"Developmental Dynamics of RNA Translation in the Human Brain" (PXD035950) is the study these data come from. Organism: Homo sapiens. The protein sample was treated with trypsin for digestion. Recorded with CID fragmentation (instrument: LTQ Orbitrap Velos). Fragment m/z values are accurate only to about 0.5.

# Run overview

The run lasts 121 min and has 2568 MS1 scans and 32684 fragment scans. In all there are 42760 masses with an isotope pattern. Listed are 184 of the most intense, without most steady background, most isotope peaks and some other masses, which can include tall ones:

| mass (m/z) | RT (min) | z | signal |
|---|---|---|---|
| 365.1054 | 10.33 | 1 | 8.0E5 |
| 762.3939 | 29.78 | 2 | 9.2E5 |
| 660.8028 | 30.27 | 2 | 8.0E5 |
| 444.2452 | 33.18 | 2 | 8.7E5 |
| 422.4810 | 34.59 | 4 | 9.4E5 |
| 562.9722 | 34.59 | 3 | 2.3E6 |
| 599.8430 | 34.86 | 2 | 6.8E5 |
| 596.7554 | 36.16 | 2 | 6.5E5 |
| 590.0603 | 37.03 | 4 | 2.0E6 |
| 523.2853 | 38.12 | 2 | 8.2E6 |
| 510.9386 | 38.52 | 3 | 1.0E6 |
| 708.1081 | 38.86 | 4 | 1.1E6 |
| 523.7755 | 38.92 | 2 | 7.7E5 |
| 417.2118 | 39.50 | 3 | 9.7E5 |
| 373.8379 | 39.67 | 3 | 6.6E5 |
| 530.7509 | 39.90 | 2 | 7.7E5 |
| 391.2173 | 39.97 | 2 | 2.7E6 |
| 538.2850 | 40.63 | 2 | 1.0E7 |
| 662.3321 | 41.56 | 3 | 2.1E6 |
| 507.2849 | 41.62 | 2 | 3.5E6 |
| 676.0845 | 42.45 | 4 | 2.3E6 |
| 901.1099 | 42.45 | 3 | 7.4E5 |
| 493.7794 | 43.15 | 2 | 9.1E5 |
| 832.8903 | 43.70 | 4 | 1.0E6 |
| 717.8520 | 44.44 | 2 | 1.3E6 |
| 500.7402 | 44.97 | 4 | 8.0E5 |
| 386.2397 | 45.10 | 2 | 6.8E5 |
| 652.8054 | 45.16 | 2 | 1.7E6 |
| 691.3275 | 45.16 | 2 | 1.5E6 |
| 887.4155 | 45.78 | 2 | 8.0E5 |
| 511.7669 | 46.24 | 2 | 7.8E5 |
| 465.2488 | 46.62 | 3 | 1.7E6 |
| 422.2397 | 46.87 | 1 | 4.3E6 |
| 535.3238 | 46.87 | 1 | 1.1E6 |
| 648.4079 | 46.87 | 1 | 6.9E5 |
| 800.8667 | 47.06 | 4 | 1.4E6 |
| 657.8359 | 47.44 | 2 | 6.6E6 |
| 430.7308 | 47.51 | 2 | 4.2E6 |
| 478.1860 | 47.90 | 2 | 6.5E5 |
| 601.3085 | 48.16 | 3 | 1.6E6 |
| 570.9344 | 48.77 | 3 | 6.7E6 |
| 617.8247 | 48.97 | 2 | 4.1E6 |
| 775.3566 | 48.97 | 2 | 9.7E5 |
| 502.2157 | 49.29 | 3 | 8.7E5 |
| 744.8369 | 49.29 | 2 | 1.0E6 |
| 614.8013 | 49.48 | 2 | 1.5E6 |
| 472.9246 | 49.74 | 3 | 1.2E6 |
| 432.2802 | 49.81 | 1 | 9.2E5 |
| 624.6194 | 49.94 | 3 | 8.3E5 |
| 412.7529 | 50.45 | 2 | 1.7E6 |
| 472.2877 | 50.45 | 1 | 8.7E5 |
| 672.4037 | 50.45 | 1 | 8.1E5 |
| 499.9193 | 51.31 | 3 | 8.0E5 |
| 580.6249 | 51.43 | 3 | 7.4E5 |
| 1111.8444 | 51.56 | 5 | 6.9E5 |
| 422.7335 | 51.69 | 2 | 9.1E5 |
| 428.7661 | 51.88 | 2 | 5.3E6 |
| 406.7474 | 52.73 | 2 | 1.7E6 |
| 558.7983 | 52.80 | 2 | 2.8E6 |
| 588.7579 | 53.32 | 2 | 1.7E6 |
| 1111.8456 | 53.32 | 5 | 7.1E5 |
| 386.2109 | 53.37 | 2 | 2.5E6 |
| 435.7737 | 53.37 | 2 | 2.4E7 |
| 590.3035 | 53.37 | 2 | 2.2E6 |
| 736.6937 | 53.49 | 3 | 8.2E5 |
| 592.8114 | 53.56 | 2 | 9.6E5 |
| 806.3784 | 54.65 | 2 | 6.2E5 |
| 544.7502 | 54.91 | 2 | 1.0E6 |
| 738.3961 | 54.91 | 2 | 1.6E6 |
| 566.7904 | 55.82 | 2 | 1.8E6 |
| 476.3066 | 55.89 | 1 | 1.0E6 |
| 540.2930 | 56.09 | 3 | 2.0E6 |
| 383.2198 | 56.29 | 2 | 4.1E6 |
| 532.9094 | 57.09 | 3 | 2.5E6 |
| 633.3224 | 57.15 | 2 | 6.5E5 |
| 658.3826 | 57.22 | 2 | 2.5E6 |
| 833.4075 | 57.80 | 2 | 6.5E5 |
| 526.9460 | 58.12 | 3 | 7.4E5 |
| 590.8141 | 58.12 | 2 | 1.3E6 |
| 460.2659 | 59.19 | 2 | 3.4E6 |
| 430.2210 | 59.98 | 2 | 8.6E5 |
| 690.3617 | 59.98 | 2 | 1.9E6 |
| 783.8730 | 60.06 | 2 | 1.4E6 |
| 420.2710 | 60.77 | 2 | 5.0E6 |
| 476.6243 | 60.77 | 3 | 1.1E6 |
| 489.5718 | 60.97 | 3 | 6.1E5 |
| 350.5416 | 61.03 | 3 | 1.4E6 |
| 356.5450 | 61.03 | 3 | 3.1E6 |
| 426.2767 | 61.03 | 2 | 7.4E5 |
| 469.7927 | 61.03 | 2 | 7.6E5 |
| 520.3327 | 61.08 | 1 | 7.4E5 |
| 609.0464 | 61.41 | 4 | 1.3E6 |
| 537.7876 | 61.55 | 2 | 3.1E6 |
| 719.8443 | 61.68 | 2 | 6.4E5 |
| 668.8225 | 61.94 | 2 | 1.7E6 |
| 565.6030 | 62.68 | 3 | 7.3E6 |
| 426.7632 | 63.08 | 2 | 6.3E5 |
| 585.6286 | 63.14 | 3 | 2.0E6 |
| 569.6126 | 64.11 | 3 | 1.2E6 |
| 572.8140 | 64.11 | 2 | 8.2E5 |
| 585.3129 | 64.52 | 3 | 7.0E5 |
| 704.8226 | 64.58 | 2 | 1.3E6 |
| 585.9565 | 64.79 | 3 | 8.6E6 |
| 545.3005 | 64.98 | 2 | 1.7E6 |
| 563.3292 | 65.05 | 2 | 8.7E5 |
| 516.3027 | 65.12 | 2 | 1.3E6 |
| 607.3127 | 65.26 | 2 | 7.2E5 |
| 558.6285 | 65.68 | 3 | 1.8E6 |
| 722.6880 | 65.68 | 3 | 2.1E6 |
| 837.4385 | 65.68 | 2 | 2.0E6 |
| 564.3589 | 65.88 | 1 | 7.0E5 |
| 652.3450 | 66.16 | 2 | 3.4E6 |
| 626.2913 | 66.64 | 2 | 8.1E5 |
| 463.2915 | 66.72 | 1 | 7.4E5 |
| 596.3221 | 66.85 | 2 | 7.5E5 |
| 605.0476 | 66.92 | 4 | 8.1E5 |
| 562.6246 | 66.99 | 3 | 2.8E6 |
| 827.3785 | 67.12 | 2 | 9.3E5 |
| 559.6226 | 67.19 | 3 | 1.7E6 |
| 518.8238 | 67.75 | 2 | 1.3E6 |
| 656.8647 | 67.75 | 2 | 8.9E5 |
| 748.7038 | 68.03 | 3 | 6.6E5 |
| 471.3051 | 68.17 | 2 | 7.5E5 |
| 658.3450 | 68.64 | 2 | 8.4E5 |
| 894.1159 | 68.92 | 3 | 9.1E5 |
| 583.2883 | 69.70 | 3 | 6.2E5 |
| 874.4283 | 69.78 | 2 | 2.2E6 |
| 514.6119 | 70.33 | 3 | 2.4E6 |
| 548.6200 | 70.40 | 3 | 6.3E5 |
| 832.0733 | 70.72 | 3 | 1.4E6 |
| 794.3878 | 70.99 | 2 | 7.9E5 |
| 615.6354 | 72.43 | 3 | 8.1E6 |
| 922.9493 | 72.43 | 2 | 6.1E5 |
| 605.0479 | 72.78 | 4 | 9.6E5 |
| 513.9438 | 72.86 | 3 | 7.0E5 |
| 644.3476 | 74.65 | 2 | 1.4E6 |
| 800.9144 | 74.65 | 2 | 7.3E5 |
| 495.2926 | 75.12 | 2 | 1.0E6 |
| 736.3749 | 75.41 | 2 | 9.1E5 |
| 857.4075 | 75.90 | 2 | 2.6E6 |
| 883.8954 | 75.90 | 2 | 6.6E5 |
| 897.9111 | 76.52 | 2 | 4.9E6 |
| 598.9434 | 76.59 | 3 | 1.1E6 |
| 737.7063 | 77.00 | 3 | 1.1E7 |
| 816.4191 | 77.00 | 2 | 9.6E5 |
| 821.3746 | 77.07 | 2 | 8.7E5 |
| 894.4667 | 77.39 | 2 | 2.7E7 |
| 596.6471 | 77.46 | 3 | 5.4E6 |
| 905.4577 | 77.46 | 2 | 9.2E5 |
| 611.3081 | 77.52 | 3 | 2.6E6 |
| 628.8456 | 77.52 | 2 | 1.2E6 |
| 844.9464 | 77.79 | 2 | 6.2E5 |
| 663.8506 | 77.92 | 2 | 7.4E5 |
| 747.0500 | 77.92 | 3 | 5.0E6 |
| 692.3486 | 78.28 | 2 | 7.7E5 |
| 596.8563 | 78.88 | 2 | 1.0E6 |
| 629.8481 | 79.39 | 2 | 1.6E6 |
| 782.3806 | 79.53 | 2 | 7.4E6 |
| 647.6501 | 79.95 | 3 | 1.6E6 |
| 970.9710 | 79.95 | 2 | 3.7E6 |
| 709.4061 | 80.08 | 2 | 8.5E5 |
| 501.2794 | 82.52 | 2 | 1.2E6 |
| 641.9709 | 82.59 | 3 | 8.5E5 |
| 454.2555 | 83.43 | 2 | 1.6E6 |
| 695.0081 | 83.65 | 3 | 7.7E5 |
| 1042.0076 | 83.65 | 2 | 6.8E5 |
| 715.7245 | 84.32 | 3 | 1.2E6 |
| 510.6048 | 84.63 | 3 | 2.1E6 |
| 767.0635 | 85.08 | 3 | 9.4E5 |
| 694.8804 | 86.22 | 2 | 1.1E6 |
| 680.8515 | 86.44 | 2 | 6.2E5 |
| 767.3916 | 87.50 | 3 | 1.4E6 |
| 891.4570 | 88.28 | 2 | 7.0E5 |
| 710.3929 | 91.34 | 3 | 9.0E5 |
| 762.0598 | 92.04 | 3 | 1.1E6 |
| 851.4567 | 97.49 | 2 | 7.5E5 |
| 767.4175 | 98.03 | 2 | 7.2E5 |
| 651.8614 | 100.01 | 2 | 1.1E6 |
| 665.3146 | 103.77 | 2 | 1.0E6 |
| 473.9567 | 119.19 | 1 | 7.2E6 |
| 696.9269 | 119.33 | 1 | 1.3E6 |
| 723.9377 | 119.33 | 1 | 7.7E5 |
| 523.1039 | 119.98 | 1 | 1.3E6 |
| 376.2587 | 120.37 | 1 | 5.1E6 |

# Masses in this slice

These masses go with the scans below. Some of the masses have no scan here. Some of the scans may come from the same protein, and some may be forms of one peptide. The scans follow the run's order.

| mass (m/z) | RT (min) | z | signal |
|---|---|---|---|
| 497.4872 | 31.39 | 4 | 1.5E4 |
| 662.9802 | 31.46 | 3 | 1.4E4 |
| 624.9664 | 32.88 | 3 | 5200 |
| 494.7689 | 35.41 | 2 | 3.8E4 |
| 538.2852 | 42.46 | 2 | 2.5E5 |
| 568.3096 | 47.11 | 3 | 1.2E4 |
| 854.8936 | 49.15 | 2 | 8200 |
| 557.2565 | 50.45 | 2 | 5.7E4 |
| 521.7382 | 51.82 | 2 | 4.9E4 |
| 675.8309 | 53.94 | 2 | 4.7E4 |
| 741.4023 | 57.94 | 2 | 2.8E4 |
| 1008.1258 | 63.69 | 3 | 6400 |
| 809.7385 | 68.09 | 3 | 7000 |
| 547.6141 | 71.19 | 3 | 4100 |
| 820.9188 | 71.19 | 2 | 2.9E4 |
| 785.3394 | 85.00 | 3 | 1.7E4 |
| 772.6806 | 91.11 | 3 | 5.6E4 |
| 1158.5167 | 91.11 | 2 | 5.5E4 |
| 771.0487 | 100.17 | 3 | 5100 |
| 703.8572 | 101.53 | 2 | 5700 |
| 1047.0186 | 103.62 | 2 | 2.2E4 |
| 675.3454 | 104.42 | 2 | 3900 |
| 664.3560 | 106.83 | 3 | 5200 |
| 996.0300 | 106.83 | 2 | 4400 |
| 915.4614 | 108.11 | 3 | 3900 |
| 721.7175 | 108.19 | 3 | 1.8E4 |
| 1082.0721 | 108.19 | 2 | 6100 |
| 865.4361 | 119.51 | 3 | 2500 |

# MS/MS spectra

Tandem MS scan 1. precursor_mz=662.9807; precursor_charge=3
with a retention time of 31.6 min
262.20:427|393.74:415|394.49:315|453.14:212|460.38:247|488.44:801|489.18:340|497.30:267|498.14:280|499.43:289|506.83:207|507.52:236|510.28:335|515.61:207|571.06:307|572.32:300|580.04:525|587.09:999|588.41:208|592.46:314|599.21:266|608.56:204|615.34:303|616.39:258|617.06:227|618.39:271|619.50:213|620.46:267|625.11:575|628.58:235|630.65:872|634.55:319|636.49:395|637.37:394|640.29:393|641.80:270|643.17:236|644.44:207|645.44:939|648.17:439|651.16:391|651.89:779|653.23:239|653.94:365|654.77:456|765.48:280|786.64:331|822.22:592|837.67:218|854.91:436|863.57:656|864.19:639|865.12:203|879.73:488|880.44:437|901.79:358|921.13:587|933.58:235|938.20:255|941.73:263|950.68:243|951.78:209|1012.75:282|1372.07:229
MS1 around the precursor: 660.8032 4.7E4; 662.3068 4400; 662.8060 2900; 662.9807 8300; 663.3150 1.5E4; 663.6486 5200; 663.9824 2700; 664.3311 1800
Match: NDDDQKIEQDGIKPEDK
Est. probability: 0.99
From: Neuromodulin (GAP43, P17677)
Ions assigned: y15 3+ = 587.09; y4 = 488.44; b15 2+ = 863.57; y14 2+ = 822.22; b16 2+ = 921.13; y10 2+ = 580.04; y15 2+ = 879.73; y2 = 262.20; y11 2+ = 636.49; y8 = 901.79; y13 3+ = 510.28; y7 = 786.64; b4 = 460.38; b5 = 588.41; y9 2+ = 515.61

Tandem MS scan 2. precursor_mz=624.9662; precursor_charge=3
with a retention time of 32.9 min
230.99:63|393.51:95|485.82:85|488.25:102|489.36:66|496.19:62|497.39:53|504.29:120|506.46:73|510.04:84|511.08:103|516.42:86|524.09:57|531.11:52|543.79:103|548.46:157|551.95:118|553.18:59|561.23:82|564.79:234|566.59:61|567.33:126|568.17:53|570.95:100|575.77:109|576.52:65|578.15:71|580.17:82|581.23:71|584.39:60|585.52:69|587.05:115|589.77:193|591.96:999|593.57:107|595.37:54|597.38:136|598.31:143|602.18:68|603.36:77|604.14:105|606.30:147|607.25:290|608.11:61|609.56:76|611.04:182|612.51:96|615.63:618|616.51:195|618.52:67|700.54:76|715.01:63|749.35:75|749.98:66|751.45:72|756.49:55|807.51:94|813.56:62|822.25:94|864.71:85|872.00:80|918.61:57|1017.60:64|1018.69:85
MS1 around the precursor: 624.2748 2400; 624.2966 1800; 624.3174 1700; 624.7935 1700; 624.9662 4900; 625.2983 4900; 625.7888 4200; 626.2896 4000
Match: DDDQKIEQDGIKPEDK
Est. probability: 0.50
From: Neuromodulin (GAP43, P17677), if the peptide is right
Ions assigned: y14 3+ = 548.46; y5-H2O = 598.31; y4 = 488.25; y14 2+ = 822.25; y13 3+ = 510.04; y10 2+ = 580.17; y12 2+ = 700.54; b5 = 602.18; b2 = 230.99

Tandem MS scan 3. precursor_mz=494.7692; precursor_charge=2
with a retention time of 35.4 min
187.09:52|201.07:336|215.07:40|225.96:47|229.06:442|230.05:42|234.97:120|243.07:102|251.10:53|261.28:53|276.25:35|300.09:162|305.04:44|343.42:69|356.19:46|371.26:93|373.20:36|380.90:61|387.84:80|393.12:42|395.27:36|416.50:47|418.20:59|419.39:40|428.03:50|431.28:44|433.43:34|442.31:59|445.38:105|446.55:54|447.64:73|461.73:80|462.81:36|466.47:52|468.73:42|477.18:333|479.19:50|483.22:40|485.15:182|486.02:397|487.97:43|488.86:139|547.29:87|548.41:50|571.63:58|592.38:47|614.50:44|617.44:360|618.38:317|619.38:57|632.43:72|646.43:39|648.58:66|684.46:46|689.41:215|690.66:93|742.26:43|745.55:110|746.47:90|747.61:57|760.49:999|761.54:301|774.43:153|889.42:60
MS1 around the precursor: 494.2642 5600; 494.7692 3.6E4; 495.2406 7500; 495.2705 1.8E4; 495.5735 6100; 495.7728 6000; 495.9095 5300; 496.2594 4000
Match: VEAAAELSAK
Est. probability: 0.99
From: Parathymosin (PTMS, P20962)
Ions assigned: y8 = 760.49; b2 = 229.06; precursor-H2O 2+ = 486.02; a2 = 201.07; y6 = 618.38; y8 iso1 = 761.54; y7 = 689.41; b3 = 300.09; y9 2+ = 445.38; b4 = 371.26; y5 = 547.29; y9 = 889.42; y4 = 418.20; b5 = 442.31; y6 iso1 = 619.38; b7 = 684.46

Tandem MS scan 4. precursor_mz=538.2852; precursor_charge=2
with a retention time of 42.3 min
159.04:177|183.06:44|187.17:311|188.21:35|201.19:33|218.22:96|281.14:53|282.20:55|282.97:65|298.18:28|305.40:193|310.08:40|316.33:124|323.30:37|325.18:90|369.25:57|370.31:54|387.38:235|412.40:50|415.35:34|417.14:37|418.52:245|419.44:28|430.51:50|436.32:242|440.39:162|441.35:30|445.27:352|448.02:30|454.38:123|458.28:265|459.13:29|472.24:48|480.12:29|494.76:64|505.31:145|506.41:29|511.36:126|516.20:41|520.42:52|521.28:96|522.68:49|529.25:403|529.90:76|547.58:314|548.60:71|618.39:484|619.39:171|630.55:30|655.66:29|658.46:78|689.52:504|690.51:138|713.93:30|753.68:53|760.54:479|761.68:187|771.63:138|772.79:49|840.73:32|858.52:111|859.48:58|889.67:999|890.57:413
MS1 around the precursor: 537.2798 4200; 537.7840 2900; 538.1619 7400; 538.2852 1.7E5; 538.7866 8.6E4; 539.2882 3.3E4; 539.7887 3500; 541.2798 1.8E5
Compared with scan 3, this peptide measures about 87.03 Da heavier. Shared peaks include that scan's y4, y5, y6, y7, y8, y9 and y9 2+. Moved by the same mass: scan 3's b2 to 316.33 (b3 here), b3 to 387.38 (b4 here), b4 to 458.28 (b5 here), b7 to 771.63 (b8 here).
Match: SVEAAAELSAK
Est. probability: 0.99
From: Parathymosin (PTMS, P20962)
Ions assigned: y9 = 889.67; y7 = 689.52; y6 = 618.39; y8 = 760.54; y9 iso1 = 890.57; y9 2+ = 445.27; y5 = 547.58; b2 = 187.17; b5 = 458.28; y4 = 418.52; b4 = 387.38; y3 = 305.40; y8 iso1 = 761.68; y6 iso1 = 619.39; b5-H2O = 440.39; b8 = 771.63; y7 iso1 = 690.51; b6-H2O = 511.36; b3 = 316.33; b9 = 858.52; y2 = 218.22; b7 = 658.46; y5 iso1 = 548.60; b9 iso1 = 859.48; b4-H2O = 369.25; b8 iso1 = 772.79; y2-NH3 = 201.19; b5-H2O iso1 = 441.35; b5 iso1 = 459.13; y4 iso1 = 419.44; b3-H2O = 298.18

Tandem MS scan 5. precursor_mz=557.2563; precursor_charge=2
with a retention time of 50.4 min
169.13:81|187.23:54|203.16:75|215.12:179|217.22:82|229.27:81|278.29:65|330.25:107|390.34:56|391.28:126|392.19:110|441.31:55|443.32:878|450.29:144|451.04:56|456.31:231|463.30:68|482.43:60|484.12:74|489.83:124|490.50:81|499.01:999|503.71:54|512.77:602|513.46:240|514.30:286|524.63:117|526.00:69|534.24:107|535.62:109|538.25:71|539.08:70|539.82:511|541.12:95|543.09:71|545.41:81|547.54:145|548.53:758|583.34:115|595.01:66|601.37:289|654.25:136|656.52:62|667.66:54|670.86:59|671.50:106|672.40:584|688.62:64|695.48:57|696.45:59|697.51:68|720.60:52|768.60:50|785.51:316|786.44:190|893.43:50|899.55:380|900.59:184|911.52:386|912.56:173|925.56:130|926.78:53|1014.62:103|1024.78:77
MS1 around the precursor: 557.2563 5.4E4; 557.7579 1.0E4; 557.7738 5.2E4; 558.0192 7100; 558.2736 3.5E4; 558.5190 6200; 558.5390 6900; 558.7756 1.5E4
Match: VDIDDHTDLA
Est. probability: 0.99
From: Thioredoxin, mitochondrial (TXN2, Q99757)
Ions assigned: y9-H2O 2+ = 499.01; b4 = 443.32; precursor-H2O 2+ = 548.53; b9 2+ = 512.77; b8 = 911.52; y8 = 899.55; b8 2+ = 456.31; y7 = 786.44; y8 iso1 = 900.59; b2 = 215.12; b8 iso1 = 912.56; y8 2+ = 450.29; y6 = 671.50; y9 = 1014.62; y2 = 203.16; b6 = 695.48; y8-H2O 2+ = 441.31; a2 = 187.23; b8-H2O = 893.43

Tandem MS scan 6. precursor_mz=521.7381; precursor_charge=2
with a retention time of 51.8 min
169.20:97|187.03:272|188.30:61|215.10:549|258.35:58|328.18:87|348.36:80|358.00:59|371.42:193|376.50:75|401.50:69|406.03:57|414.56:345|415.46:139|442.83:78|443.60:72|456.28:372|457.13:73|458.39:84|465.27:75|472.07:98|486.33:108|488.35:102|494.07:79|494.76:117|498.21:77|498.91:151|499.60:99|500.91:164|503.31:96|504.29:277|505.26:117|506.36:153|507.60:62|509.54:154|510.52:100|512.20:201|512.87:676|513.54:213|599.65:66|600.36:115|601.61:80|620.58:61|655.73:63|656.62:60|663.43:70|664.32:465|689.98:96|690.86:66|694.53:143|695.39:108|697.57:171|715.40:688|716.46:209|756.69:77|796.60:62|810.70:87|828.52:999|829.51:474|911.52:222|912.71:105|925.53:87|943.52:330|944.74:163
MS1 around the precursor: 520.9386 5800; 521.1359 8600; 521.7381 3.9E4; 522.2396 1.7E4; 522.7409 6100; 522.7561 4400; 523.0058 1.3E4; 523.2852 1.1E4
Relative to scan 5, the neutral mass is about 71.04 Da lighter. The peaks in common include that scan's b2, b8 and b8 2+. Moved by the same mass: scan 5's y6 to 600.36 (y5 here), y7 to 715.40 (y6 here), y8 to 828.52 (y7 here), y9 to 943.52 (y8 here).
Match: VDIDDHTDL
Est. probability: 0.99
From: Thioredoxin, mitochondrial (TXN2, Q99757)
Ions assigned: y7 = 828.52; y6 = 715.40; precursor-H2O 2+ = 512.87; b2 = 215.10; y7 iso1 = 829.51; b8 2+ = 456.28; y8 = 943.52; b8 = 911.52; y6 iso1 = 716.46; y5 = 600.36; b8 iso1 = 912.71; y8-H2O = 925.53; b3 = 328.18; y3 = 348.36

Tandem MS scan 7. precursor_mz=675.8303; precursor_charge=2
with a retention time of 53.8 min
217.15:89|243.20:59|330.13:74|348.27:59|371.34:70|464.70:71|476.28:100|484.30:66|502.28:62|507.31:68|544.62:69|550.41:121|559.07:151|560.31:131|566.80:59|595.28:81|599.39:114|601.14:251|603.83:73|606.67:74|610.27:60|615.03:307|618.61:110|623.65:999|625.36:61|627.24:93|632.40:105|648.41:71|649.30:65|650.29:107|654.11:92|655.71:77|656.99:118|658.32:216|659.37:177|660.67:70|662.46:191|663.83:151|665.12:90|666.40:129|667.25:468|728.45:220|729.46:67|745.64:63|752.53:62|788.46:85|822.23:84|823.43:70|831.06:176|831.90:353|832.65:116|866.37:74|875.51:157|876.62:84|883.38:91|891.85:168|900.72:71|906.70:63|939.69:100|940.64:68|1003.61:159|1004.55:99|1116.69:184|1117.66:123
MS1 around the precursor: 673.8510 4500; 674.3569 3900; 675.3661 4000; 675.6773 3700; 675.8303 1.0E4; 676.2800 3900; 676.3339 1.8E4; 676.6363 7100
Match: LNKQDEFGALES
Est. probability: 0.99
From: Glycine cleavage system H protein, mitochondrial (GCSH, P23434)
Ions assigned: b11 2+ = 623.65; precursor-H2O 2+ = 667.25; b6 = 728.45; b10 = 1116.69; b9 = 1003.61; b7 = 875.51; b10 2+ = 559.07; b10 iso1 = 1117.66; b5 = 599.39; y5 = 476.28; b9 iso1 = 1004.55; y2-H2O = 217.15; b7 iso1 = 876.62; b6 iso1 = 729.46; b4 = 484.30; y7 = 752.53; y3 = 348.27

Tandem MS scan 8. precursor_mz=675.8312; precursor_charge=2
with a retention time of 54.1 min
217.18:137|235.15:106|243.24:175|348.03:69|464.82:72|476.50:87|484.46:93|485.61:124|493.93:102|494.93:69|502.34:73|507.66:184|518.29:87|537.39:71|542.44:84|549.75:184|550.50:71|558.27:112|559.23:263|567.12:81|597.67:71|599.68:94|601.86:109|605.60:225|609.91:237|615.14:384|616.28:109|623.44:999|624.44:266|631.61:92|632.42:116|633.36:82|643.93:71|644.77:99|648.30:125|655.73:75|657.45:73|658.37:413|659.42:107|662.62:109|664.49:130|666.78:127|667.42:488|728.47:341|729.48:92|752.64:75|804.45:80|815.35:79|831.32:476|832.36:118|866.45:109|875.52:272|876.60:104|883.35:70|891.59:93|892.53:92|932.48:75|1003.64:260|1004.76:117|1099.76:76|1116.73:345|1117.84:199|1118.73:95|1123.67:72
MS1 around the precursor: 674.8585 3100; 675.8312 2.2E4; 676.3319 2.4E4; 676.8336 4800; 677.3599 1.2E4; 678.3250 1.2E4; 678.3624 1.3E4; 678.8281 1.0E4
The same precursor as scan 7 and at about the same time. Shared peaks include scan 7's b4, b6, b7, b9, b10, y5 and y7.
Match: LNKQDEFGALES
Est. probability: 0.99
From: Glycine cleavage system H protein, mitochondrial (GCSH, P23434)
Ions assigned: y6 = 623.44; b10 = 1116.73; b6 = 728.47; b7 = 875.52; y6 iso1 = 624.44; b9 = 1003.64; b10 iso1 = 1117.84; y2-H2O = 217.18; b9 iso1 = 1004.76; y2 = 235.15; b7 iso1 = 876.60; b4 = 484.46; b6 iso1 = 729.48; y5 = 476.50; b10-NH3 = 1099.76; y7 = 752.64; b8 = 932.48; b9 2+ = 502.34; y10 = 1123.67

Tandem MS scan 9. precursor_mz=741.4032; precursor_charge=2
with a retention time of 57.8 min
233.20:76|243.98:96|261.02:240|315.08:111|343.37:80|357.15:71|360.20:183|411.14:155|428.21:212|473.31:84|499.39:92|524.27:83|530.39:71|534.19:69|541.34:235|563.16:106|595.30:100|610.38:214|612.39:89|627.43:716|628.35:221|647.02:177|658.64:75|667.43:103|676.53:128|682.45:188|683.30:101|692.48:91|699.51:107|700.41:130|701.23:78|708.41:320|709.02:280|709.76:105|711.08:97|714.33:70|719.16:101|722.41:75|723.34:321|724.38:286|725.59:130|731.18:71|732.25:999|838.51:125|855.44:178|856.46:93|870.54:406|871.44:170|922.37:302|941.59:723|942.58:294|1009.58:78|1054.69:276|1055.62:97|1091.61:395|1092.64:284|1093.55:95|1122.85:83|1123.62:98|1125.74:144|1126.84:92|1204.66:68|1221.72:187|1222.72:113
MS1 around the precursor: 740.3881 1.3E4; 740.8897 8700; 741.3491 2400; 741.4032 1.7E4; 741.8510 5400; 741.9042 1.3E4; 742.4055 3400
Match: INEALAENPGLVNK
Est. probability: 0.99
From: Glycine cleavage system H protein, mitochondrial (GCSH, P23434)
Ions assigned: precursor-H2O 2+ = 732.25; y9 = 941.59; y6 = 627.43; y8 = 870.54; b7-H2O = 723.34; y9 iso1 = 942.58; y10 = 1054.69; b5 = 541.34; y6 iso1 = 628.35; y6-NH3 = 610.38; b4 = 428.21; b12 = 1221.72; y3 = 360.20; b8 = 855.44; y8 iso1 = 871.44; b4-NH3 = 411.14; y11 = 1125.74; b8-NH3 = 838.51; b12 iso1 = 1222.72; b6-NH3 = 595.30; y10 iso1 = 1055.62; b8 iso1 = 856.46; y11 iso1 = 1126.84; b6 = 612.39; y4 = 473.31; b5-NH3 = 524.27; y3-NH3 = 343.37; b10 = 1009.58; b3 = 357.15; y5 = 530.39; b12-NH3 = 1204.66

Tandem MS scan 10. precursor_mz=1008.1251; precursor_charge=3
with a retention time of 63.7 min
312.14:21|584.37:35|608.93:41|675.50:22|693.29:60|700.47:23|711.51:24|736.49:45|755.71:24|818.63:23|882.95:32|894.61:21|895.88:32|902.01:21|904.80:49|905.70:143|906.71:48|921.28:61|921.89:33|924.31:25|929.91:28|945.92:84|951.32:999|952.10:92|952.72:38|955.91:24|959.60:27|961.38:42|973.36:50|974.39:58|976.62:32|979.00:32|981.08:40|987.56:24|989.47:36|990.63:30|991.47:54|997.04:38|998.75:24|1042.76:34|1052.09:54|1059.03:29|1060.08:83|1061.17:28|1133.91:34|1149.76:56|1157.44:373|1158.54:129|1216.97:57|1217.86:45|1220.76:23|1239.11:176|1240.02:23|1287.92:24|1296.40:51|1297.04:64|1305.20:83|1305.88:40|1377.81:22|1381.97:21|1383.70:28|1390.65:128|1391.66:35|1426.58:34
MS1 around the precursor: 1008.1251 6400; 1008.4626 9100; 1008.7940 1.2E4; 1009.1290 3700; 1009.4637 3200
Match: ATPYNYPVPVRDDGNM(+15.99)PDVPSHPQDPQ
Est. probability: 0.45
From: NADH dehydrogenase [ubiquinone] 1 alpha subcomplex subunit 3 (NDUFA3, O95167), if the peptide is right
Ions assigned: y21 2+ = 1157.44; y8 = 905.70; y11 = 1216.97; y11 iso1 = 1217.86; y17 2+ = 961.38; y5 = 584.37

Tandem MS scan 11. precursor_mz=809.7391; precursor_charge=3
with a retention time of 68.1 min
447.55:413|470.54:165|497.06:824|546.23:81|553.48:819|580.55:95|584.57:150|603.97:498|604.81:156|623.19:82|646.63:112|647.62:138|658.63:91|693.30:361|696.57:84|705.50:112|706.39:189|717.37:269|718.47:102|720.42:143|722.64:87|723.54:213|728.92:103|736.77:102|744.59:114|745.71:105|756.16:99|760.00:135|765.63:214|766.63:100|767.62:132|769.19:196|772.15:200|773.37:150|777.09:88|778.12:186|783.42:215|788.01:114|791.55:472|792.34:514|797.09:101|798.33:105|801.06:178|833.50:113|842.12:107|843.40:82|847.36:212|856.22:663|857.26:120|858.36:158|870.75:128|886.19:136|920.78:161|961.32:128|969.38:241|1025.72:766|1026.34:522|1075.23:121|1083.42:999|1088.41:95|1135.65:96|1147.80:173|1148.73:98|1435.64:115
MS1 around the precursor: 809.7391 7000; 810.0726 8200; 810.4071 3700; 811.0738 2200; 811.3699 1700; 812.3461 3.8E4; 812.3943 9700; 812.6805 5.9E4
Match: RRPTPATLVLTSDQSSPEIDED
Est. probability: 0.99
From: Protein phosphatase 1 regulatory subunit 1A (PPP1R1A, Q13522)
Ions assigned: b20 2+ = 1083.42; b9 2+ = 497.06; b10 2+ = 553.48; b19 2+ = 1025.72; b16 2+ = 856.22; b11 2+ = 603.97; b8 2+ = 447.55; y6 = 717.37; b18 2+ = 969.38; b21 3+ = 765.63; b14 2+ = 769.19; b21 2+ = 1147.80; b13 3+ = 470.54; b12 2+ = 647.62; y13 = 1435.64; y6 iso1 = 718.47; b20 3+ = 722.64

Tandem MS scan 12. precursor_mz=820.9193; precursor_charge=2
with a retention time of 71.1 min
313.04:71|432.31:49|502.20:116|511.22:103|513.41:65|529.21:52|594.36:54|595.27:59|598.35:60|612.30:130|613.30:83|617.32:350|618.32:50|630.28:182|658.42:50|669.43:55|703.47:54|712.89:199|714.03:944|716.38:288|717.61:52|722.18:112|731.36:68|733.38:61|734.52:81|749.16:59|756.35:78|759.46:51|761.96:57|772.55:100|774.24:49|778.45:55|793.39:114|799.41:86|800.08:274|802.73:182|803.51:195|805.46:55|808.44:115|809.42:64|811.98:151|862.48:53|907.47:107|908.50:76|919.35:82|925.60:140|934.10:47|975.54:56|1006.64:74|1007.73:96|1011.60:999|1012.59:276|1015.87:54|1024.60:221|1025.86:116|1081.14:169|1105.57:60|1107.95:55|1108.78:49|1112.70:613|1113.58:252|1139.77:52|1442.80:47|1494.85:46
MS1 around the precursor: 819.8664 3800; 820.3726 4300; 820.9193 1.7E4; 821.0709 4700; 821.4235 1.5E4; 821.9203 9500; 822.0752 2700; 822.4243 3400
Match: VVNSETPVVVDFHAQ
Est. probability: 0.99
From: Thioredoxin, mitochondrial (TXN2, Q99757)
Ions assigned: y9 = 1011.60; y10 = 1112.70; y5 = 617.32; y6 = 716.38; y9 iso1 = 1012.59; y10 iso1 = 1113.58; b10 = 1024.60; b6 = 630.28; precursor-H2O 2+ = 811.98; b9 = 925.60; b6-H2O = 612.30; y4 = 502.20; b8-H2O = 808.44; y13 2+ = 722.18; b9-H2O = 907.47; b5-H2O = 511.22; b10-H2O = 1006.64; b11 = 1139.77; b5 = 529.21; y5 iso1 = 618.32; y13 = 1442.80; b14 = 1494.85

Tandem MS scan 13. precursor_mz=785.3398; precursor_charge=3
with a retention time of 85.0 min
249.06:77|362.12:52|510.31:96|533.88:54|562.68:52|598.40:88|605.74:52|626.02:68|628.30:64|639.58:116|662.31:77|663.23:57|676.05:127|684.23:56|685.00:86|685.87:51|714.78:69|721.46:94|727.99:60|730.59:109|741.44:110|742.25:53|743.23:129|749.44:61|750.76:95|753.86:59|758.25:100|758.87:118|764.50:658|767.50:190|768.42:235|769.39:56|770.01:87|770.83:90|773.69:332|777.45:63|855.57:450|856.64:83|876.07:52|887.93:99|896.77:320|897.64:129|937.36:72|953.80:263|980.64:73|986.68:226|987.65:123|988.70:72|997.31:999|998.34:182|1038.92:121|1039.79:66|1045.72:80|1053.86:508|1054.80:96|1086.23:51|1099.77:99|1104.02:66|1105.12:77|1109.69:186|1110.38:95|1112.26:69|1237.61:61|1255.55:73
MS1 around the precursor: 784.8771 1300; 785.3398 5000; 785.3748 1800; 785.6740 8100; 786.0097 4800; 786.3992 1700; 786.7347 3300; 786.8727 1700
Match: unidentified

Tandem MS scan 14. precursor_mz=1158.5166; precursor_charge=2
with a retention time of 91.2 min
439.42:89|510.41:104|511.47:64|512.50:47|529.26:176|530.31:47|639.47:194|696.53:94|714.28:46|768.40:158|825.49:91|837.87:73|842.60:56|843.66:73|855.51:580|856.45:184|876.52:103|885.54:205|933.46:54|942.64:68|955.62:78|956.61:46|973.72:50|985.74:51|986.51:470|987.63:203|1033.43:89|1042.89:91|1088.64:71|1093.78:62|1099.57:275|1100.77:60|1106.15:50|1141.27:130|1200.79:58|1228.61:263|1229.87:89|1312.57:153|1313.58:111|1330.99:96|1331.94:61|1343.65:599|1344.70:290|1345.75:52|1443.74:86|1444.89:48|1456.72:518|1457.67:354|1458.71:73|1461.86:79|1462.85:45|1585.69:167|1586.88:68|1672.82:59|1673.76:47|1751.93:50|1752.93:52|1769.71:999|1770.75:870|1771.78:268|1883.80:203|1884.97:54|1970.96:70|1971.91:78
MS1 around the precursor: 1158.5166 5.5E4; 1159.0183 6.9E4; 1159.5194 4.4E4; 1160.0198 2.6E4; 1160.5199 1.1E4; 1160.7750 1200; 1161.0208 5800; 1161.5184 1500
Match: MTLSNPSELDELMSEEAYEK
Est. probability: 0.99
From: Glycine cleavage system H protein, mitochondrial (GCSH, P23434)
Ions assigned: y15 = 1769.71; y15 iso1 = 1770.75; y11 = 1343.65; y7 = 855.51; y12 = 1456.72; y8 = 986.51; y12 iso1 = 1457.67; y11 iso1 = 1344.70; y9 = 1099.57; y10 = 1228.61; y15 2+ = 885.54; y16 = 1883.80; y8 iso1 = 987.63; y5 = 639.47; y7 iso1 = 856.45; b5-H2O = 529.26; y13 = 1585.69; y6 = 768.40; b12-H2O = 1312.57; b12-H2O iso1 = 1313.58; y4 = 510.41; y15-H2O 2+ = 876.52; y18 2+ = 1042.89; y3 = 439.42; b13-H2O = 1443.74; b13 = 1461.86; y17 iso1 = 1971.91; b9-H2O = 955.62; b8-NH3 = 843.66; b10 = 1088.64; y17 = 1970.96; y13 iso1 = 1586.88; y16 2+ = 942.64; y14 = 1672.82; b8-H2O = 842.60; y16-H2O 2+ = 933.46; y16 iso1 = 1884.97; y15-H2O = 1751.93; b9 = 973.72; b13-H2O iso1 = 1444.89; y14 iso1 = 1673.76; b7-NH3 = 714.28; b13 iso1 = 1462.85

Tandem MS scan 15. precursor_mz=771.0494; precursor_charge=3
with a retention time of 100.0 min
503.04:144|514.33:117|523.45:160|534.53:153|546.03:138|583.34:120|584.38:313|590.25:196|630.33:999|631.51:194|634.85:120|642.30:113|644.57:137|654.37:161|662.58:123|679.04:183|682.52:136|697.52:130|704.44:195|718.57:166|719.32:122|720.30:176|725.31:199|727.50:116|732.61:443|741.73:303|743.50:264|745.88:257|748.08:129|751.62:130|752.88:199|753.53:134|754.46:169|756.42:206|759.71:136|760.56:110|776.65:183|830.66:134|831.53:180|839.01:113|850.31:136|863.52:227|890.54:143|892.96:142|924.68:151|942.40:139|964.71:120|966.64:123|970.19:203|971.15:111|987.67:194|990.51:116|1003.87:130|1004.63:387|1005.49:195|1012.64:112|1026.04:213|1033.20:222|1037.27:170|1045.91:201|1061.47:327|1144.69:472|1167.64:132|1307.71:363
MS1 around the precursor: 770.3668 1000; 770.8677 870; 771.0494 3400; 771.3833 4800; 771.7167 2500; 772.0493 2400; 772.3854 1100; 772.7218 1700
Match: NFAQEALGDVVYC(+71.04)SLPEVGTK
Est. probability: 0.90
From: Glycine cleavage system H protein, mitochondrial (GCSH, P23434)
Ions assigned: y6 = 630.33; b11 = 1144.69; y9 = 1004.63; b12 = 1307.71; y10 2+ = 584.38; b13 2+ = 741.73; y7 = 743.50; b7-H2O = 756.42; b5 = 590.25; y9 iso1 = 1005.49; y6 iso1 = 631.51; b8 = 831.53; b12 2+ = 654.37; b10 2+ = 523.45; y9 2+ = 503.04; y8 = 830.66; y10 = 1167.64

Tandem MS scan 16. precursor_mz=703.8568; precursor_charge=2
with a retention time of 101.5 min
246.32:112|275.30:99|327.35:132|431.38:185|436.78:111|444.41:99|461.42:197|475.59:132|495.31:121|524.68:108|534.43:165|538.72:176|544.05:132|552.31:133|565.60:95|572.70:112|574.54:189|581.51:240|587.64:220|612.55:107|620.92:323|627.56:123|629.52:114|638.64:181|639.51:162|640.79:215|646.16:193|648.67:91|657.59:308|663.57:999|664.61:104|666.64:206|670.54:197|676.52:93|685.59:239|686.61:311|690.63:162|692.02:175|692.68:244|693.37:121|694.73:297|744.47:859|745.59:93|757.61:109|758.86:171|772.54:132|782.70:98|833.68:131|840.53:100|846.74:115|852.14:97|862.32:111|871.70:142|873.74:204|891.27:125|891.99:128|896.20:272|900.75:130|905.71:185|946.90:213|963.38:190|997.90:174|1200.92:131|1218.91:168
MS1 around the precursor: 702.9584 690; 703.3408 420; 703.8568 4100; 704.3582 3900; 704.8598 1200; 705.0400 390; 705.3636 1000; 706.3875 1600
Match: FVDVLGLEEESLG
Est. probability: 0.30
From: Ubiquitin carboxyl-terminal hydrolase isozyme L1 (UCHL1, P09936), if the peptide is right
Ions assigned: y6 = 663.57; b7 = 744.47; b8 = 873.74; b4 = 461.42; b5 = 574.54; b11 = 1218.91; y5 = 534.43; y8 = 833.68; y6 iso1 = 664.61; b7 iso1 = 745.59

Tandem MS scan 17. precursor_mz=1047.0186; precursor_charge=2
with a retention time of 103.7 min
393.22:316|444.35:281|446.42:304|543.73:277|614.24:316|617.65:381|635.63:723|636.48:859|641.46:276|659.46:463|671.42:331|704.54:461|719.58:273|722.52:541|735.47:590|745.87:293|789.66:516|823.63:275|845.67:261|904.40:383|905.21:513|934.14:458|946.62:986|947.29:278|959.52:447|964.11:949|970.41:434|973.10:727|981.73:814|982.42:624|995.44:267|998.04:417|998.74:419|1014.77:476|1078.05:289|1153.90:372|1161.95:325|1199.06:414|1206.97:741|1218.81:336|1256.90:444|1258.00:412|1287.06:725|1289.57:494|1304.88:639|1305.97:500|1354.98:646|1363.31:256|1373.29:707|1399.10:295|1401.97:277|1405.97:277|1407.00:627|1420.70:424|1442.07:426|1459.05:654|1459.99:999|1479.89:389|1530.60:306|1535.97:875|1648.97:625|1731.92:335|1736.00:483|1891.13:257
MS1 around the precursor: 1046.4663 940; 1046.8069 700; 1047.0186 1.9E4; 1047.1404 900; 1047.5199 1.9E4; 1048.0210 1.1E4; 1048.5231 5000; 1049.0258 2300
Match: AASELYSPLSGEVTEINEAL
Est. probability: 0.30
From: Glycine cleavage system H protein, mitochondrial (GCSH, P23434), if the peptide is right
Ions assigned: b6 = 635.63; y14 = 1459.05; b13 = 1304.88; b7 = 722.52; y7 = 789.66; b13 iso1 = 1305.97; b7-H2O = 704.54; y11 = 1161.95; y4 = 446.42; a5 = 444.35; b14 = 1405.97; b18 = 1891.13

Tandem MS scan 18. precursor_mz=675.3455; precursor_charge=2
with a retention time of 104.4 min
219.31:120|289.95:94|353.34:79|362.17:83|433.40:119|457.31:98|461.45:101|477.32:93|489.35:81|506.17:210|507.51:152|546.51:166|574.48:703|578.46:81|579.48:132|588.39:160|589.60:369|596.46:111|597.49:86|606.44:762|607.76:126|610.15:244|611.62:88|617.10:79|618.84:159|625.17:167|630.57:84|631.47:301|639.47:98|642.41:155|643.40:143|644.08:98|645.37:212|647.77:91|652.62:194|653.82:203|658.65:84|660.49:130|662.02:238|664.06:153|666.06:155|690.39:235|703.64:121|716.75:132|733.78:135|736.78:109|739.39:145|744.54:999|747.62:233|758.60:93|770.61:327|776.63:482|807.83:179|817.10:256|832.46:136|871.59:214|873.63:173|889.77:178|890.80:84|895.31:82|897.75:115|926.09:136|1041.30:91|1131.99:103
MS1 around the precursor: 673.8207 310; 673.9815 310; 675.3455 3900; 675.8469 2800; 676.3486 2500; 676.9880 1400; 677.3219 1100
Match: FVDVLGLEEESL
Est. probability: 0.99
From: Ubiquitin carboxyl-terminal hydrolase isozyme L1 (UCHL1, P09936)
Ions assigned: b7 = 744.54; y5 = 606.44; b5 = 574.48; y7 = 776.63; b6 = 631.47; y8-H2O = 871.59; b8 = 873.63; a5 = 546.51; y5-H2O = 588.39; y2 or a2 = 219.31; a4 = 433.40; b4 = 461.45; y4 = 477.32; b3 = 362.17

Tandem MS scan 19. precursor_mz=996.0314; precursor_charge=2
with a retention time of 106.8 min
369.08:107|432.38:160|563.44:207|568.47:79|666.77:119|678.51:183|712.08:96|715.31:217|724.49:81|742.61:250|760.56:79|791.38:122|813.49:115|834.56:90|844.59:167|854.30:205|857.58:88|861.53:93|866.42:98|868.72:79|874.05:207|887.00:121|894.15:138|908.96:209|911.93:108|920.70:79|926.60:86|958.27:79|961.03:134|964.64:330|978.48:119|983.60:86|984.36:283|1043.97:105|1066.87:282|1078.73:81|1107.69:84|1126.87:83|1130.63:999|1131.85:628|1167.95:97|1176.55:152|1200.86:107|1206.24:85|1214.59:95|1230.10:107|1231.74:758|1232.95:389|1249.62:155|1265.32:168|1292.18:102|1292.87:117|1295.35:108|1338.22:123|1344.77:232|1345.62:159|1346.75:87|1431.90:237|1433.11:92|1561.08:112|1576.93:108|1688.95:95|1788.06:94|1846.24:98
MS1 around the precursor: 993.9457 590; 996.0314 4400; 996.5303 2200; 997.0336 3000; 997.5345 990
Match: AGGVFQSITPIEIDM(+15.99)IVGK
Est. probability: 0.99
From: Profilin-2 (PFN2, P35080)
Ions assigned: y10 = 1130.63; y11 = 1231.74; b8-H2O = 742.61; y13 = 1431.90; y12 = 1344.77; y5 = 563.44; y15 2+ = 854.30; y6 = 678.51; b9-NH3 = 844.59; b5 = 432.38; y12 iso1 = 1345.62; y7 = 791.38; b12 = 1200.86; b16 = 1688.95; b17 = 1788.06; b9 = 861.53; b8 = 760.56; y8 = 920.70

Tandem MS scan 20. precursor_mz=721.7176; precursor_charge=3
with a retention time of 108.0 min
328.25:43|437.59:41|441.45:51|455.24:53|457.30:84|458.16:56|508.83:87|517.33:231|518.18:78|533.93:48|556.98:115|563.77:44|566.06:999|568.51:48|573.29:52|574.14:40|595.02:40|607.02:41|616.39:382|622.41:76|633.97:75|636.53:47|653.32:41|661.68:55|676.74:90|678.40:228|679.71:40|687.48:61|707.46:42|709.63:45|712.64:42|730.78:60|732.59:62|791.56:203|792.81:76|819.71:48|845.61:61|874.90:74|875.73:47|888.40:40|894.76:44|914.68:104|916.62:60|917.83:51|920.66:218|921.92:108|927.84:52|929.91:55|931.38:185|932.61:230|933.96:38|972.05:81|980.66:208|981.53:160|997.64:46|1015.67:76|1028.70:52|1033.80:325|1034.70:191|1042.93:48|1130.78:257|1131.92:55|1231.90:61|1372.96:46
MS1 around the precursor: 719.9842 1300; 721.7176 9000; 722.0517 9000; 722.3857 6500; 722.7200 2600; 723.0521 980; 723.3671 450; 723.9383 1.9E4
Against scan 19, this peptide measures about 172.08 Da heavier. Shared peaks include scan 19's y6, y7, y8 and y11. Shifted by that mass: that scan's b8 to 932.61 (b10 here), b12 to 1372.96 (b14 here).
Match: ATAGGVFQSITPIEIDM(+15.99)IVGK
Est. probability: 0.99
From: Profilin-2 (PFN2, P35080)
Ions assigned: b12 2+ or y10 2+ = 566.06; y11 2+ = 616.39; y9 = 1033.80; y10 or b12 = 1130.78; b11 2+ or y9 2+ = 517.33; b10 = 932.61; y6 = 678.40; y8 = 920.66; b19 2+ = 980.66; y7 = 791.56; y9 iso1 = 1034.70; b18 2+ = 931.38; b12-H2O 2+ or y10-H2O 2+ = 556.98; b10-H2O = 914.68; b6 = 457.30; b8 = 732.59; y11 = 1231.90; b14 = 1372.96

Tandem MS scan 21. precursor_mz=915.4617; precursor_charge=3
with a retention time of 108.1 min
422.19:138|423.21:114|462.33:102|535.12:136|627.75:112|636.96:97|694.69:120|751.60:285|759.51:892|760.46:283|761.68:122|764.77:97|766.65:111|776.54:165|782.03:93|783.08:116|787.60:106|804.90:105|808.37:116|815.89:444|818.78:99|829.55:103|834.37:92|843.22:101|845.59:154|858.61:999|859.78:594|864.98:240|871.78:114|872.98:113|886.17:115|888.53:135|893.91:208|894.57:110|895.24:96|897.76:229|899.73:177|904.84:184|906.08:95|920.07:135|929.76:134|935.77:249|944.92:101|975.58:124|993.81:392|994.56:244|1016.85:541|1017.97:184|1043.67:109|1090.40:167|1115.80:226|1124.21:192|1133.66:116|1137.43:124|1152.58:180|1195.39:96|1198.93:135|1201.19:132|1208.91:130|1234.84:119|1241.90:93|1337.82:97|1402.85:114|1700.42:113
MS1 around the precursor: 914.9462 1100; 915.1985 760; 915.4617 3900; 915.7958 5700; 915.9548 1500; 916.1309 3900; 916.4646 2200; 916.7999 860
Match: VDIDDHTDLAIEYEVSAVPTVLAMK
Est. probability: 0.90
From: Thioredoxin, mitochondrial (TXN2, Q99757)
Ions assigned: y8 = 858.61; y7 = 759.51; y8 iso1 = 859.78; y10 = 1016.85; b18 2+ = 993.81; y7 iso1 = 760.46; b15 2+ = 864.98; y11 = 1115.80; y10 iso1 = 1017.97; b16-H2O 2+ = 899.73; b22 2+ = 1198.93; y9 = 929.76; y4 = 462.33; b12 = 1337.82

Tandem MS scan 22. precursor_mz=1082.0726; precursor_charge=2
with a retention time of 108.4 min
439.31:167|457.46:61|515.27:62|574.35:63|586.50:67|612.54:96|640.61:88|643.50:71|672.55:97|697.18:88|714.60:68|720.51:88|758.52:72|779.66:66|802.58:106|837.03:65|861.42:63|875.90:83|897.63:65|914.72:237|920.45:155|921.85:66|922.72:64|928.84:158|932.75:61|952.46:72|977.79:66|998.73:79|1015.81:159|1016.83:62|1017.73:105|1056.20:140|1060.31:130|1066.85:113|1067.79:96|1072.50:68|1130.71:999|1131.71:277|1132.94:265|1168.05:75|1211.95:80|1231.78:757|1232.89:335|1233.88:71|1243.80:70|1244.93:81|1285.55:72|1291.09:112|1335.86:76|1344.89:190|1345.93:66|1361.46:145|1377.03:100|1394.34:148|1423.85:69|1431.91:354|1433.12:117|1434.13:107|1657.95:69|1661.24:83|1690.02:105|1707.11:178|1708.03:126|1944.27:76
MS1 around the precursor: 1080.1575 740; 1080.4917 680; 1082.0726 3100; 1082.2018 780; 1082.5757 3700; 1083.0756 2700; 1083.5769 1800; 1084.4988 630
Same neutral mass as scan 20, at another charge and at about the same time. Recurring here: scan 20's b6, y8 and y11.
Match: ATAGGVFQSITPIEIDM(+15.99)IVGK
Est. probability: 0.90
From: Profilin-2 (PFN2, P35080)
Ions assigned: y10 = 1130.71; y11 = 1231.78; y13 = 1431.91; y11 iso1 = 1232.89; y10 iso1 = 1131.71; b10-H2O = 914.72; y12 = 1344.89; y15 = 1707.11; b6-H2O = 439.31; y8 = 920.45; y15 iso1 = 1708.03; b9-NH3 = 802.58; y15-NH3 = 1690.02; b13 = 1243.80; b8-H2O = 714.60; b7-H2O = 586.50; y12 iso1 = 1345.93; b6 = 457.46

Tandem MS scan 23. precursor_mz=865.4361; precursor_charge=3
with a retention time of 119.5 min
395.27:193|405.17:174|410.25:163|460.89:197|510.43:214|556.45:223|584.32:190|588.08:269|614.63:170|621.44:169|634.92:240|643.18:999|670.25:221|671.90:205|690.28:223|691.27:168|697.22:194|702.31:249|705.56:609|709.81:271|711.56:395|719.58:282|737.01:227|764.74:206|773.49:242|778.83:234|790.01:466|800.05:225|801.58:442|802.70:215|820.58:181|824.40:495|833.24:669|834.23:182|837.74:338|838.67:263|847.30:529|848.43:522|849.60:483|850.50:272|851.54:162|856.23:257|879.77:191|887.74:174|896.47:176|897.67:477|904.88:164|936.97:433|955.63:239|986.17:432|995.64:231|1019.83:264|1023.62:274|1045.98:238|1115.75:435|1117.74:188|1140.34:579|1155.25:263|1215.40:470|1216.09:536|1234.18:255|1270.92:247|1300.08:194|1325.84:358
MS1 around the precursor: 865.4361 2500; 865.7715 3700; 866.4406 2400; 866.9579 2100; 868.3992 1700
Match: no reliable match

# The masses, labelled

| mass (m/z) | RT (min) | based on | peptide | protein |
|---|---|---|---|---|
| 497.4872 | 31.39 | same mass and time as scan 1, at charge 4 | NDDDQKIEQDGIKPEDK | GAP43 |
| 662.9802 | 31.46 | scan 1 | NDDDQKIEQDGIKPEDK | GAP43 |
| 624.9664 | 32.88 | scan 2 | DDDQKIEQDGIKPEDK (only a guess) | GAP43, if the peptide is right |
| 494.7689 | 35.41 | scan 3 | VEAAAELSAK | PTMS |
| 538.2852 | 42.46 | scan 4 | SVEAAAELSAK | PTMS |
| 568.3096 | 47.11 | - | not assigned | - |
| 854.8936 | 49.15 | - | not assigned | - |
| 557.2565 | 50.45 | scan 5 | VDIDDHTDLA | TXN2 |
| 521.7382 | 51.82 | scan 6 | VDIDDHTDL | TXN2 |
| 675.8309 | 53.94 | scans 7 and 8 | LNKQDEFGALES | GCSH |
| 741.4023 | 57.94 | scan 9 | INEALAENPGLVNK | GCSH |
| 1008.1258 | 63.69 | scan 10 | ATPYNYPVPVRDDGNM(+15.99)PDVPSHPQDPQ (only a guess) | NDUFA3, if the peptide is right |
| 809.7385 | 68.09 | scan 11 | RRPTPATLVLTSDQSSPEIDED | PPP1R1A |
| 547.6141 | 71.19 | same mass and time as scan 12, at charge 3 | VVNSETPVVVDFHAQ | TXN2 |
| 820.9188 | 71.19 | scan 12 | VVNSETPVVVDFHAQ | TXN2 |
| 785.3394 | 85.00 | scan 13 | not assigned | - |
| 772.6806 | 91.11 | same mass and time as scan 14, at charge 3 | MTLSNPSELDELMSEEAYEK | GCSH |
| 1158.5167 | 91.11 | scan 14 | MTLSNPSELDELMSEEAYEK | GCSH |
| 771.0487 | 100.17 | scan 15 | NFAQEALGDVVYC(+71.04)SLPEVGTK | GCSH |
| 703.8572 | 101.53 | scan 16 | FVDVLGLEEESLG (only a guess) | UCHL1, if the peptide is right |
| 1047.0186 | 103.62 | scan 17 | AASELYSPLSGEVTEINEAL (only a guess) | GCSH, if the peptide is right |
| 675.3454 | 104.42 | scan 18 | FVDVLGLEEESL | UCHL1 |
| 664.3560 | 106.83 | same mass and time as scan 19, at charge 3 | AGGVFQSITPIEIDM(+15.99)IVGK | PFN2 |
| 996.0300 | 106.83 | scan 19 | AGGVFQSITPIEIDM(+15.99)IVGK | PFN2 |
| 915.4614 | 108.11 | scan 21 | VDIDDHTDLAIEYEVSAVPTVLAMK | TXN2 |
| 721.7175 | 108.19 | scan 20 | ATAGGVFQSITPIEIDM(+15.99)IVGK | PFN2 |
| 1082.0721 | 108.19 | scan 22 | ATAGGVFQSITPIEIDM(+15.99)IVGK | PFN2 |
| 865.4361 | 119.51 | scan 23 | not assigned | - |

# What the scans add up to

- Scans 3 and 4: 2 peptides of Parathymosin (PTMS, P20962). These scans cover residues 5-15 of its 102 residues.
- Scans 5, 6, 12 and 21: 4 peptides of Thioredoxin, mitochondrial (TXN2, Q99757). These scans cover residues 74-88 and 116-140 of its 166 residues.
- Scans 7, 8, 9, 14 and 15: 4 peptides of Glycine cleavage system H protein, mitochondrial (GCSH, P23434). These scans cover residues 73-105, 123-136 and 147-166 of its 173 residues. Scan 17 may belong here too.
- Scans 19, 20 and 22: 2 peptides of Profilin-2 (PFN2, P35080). These scans cover residues 34-54 of its 140 residues.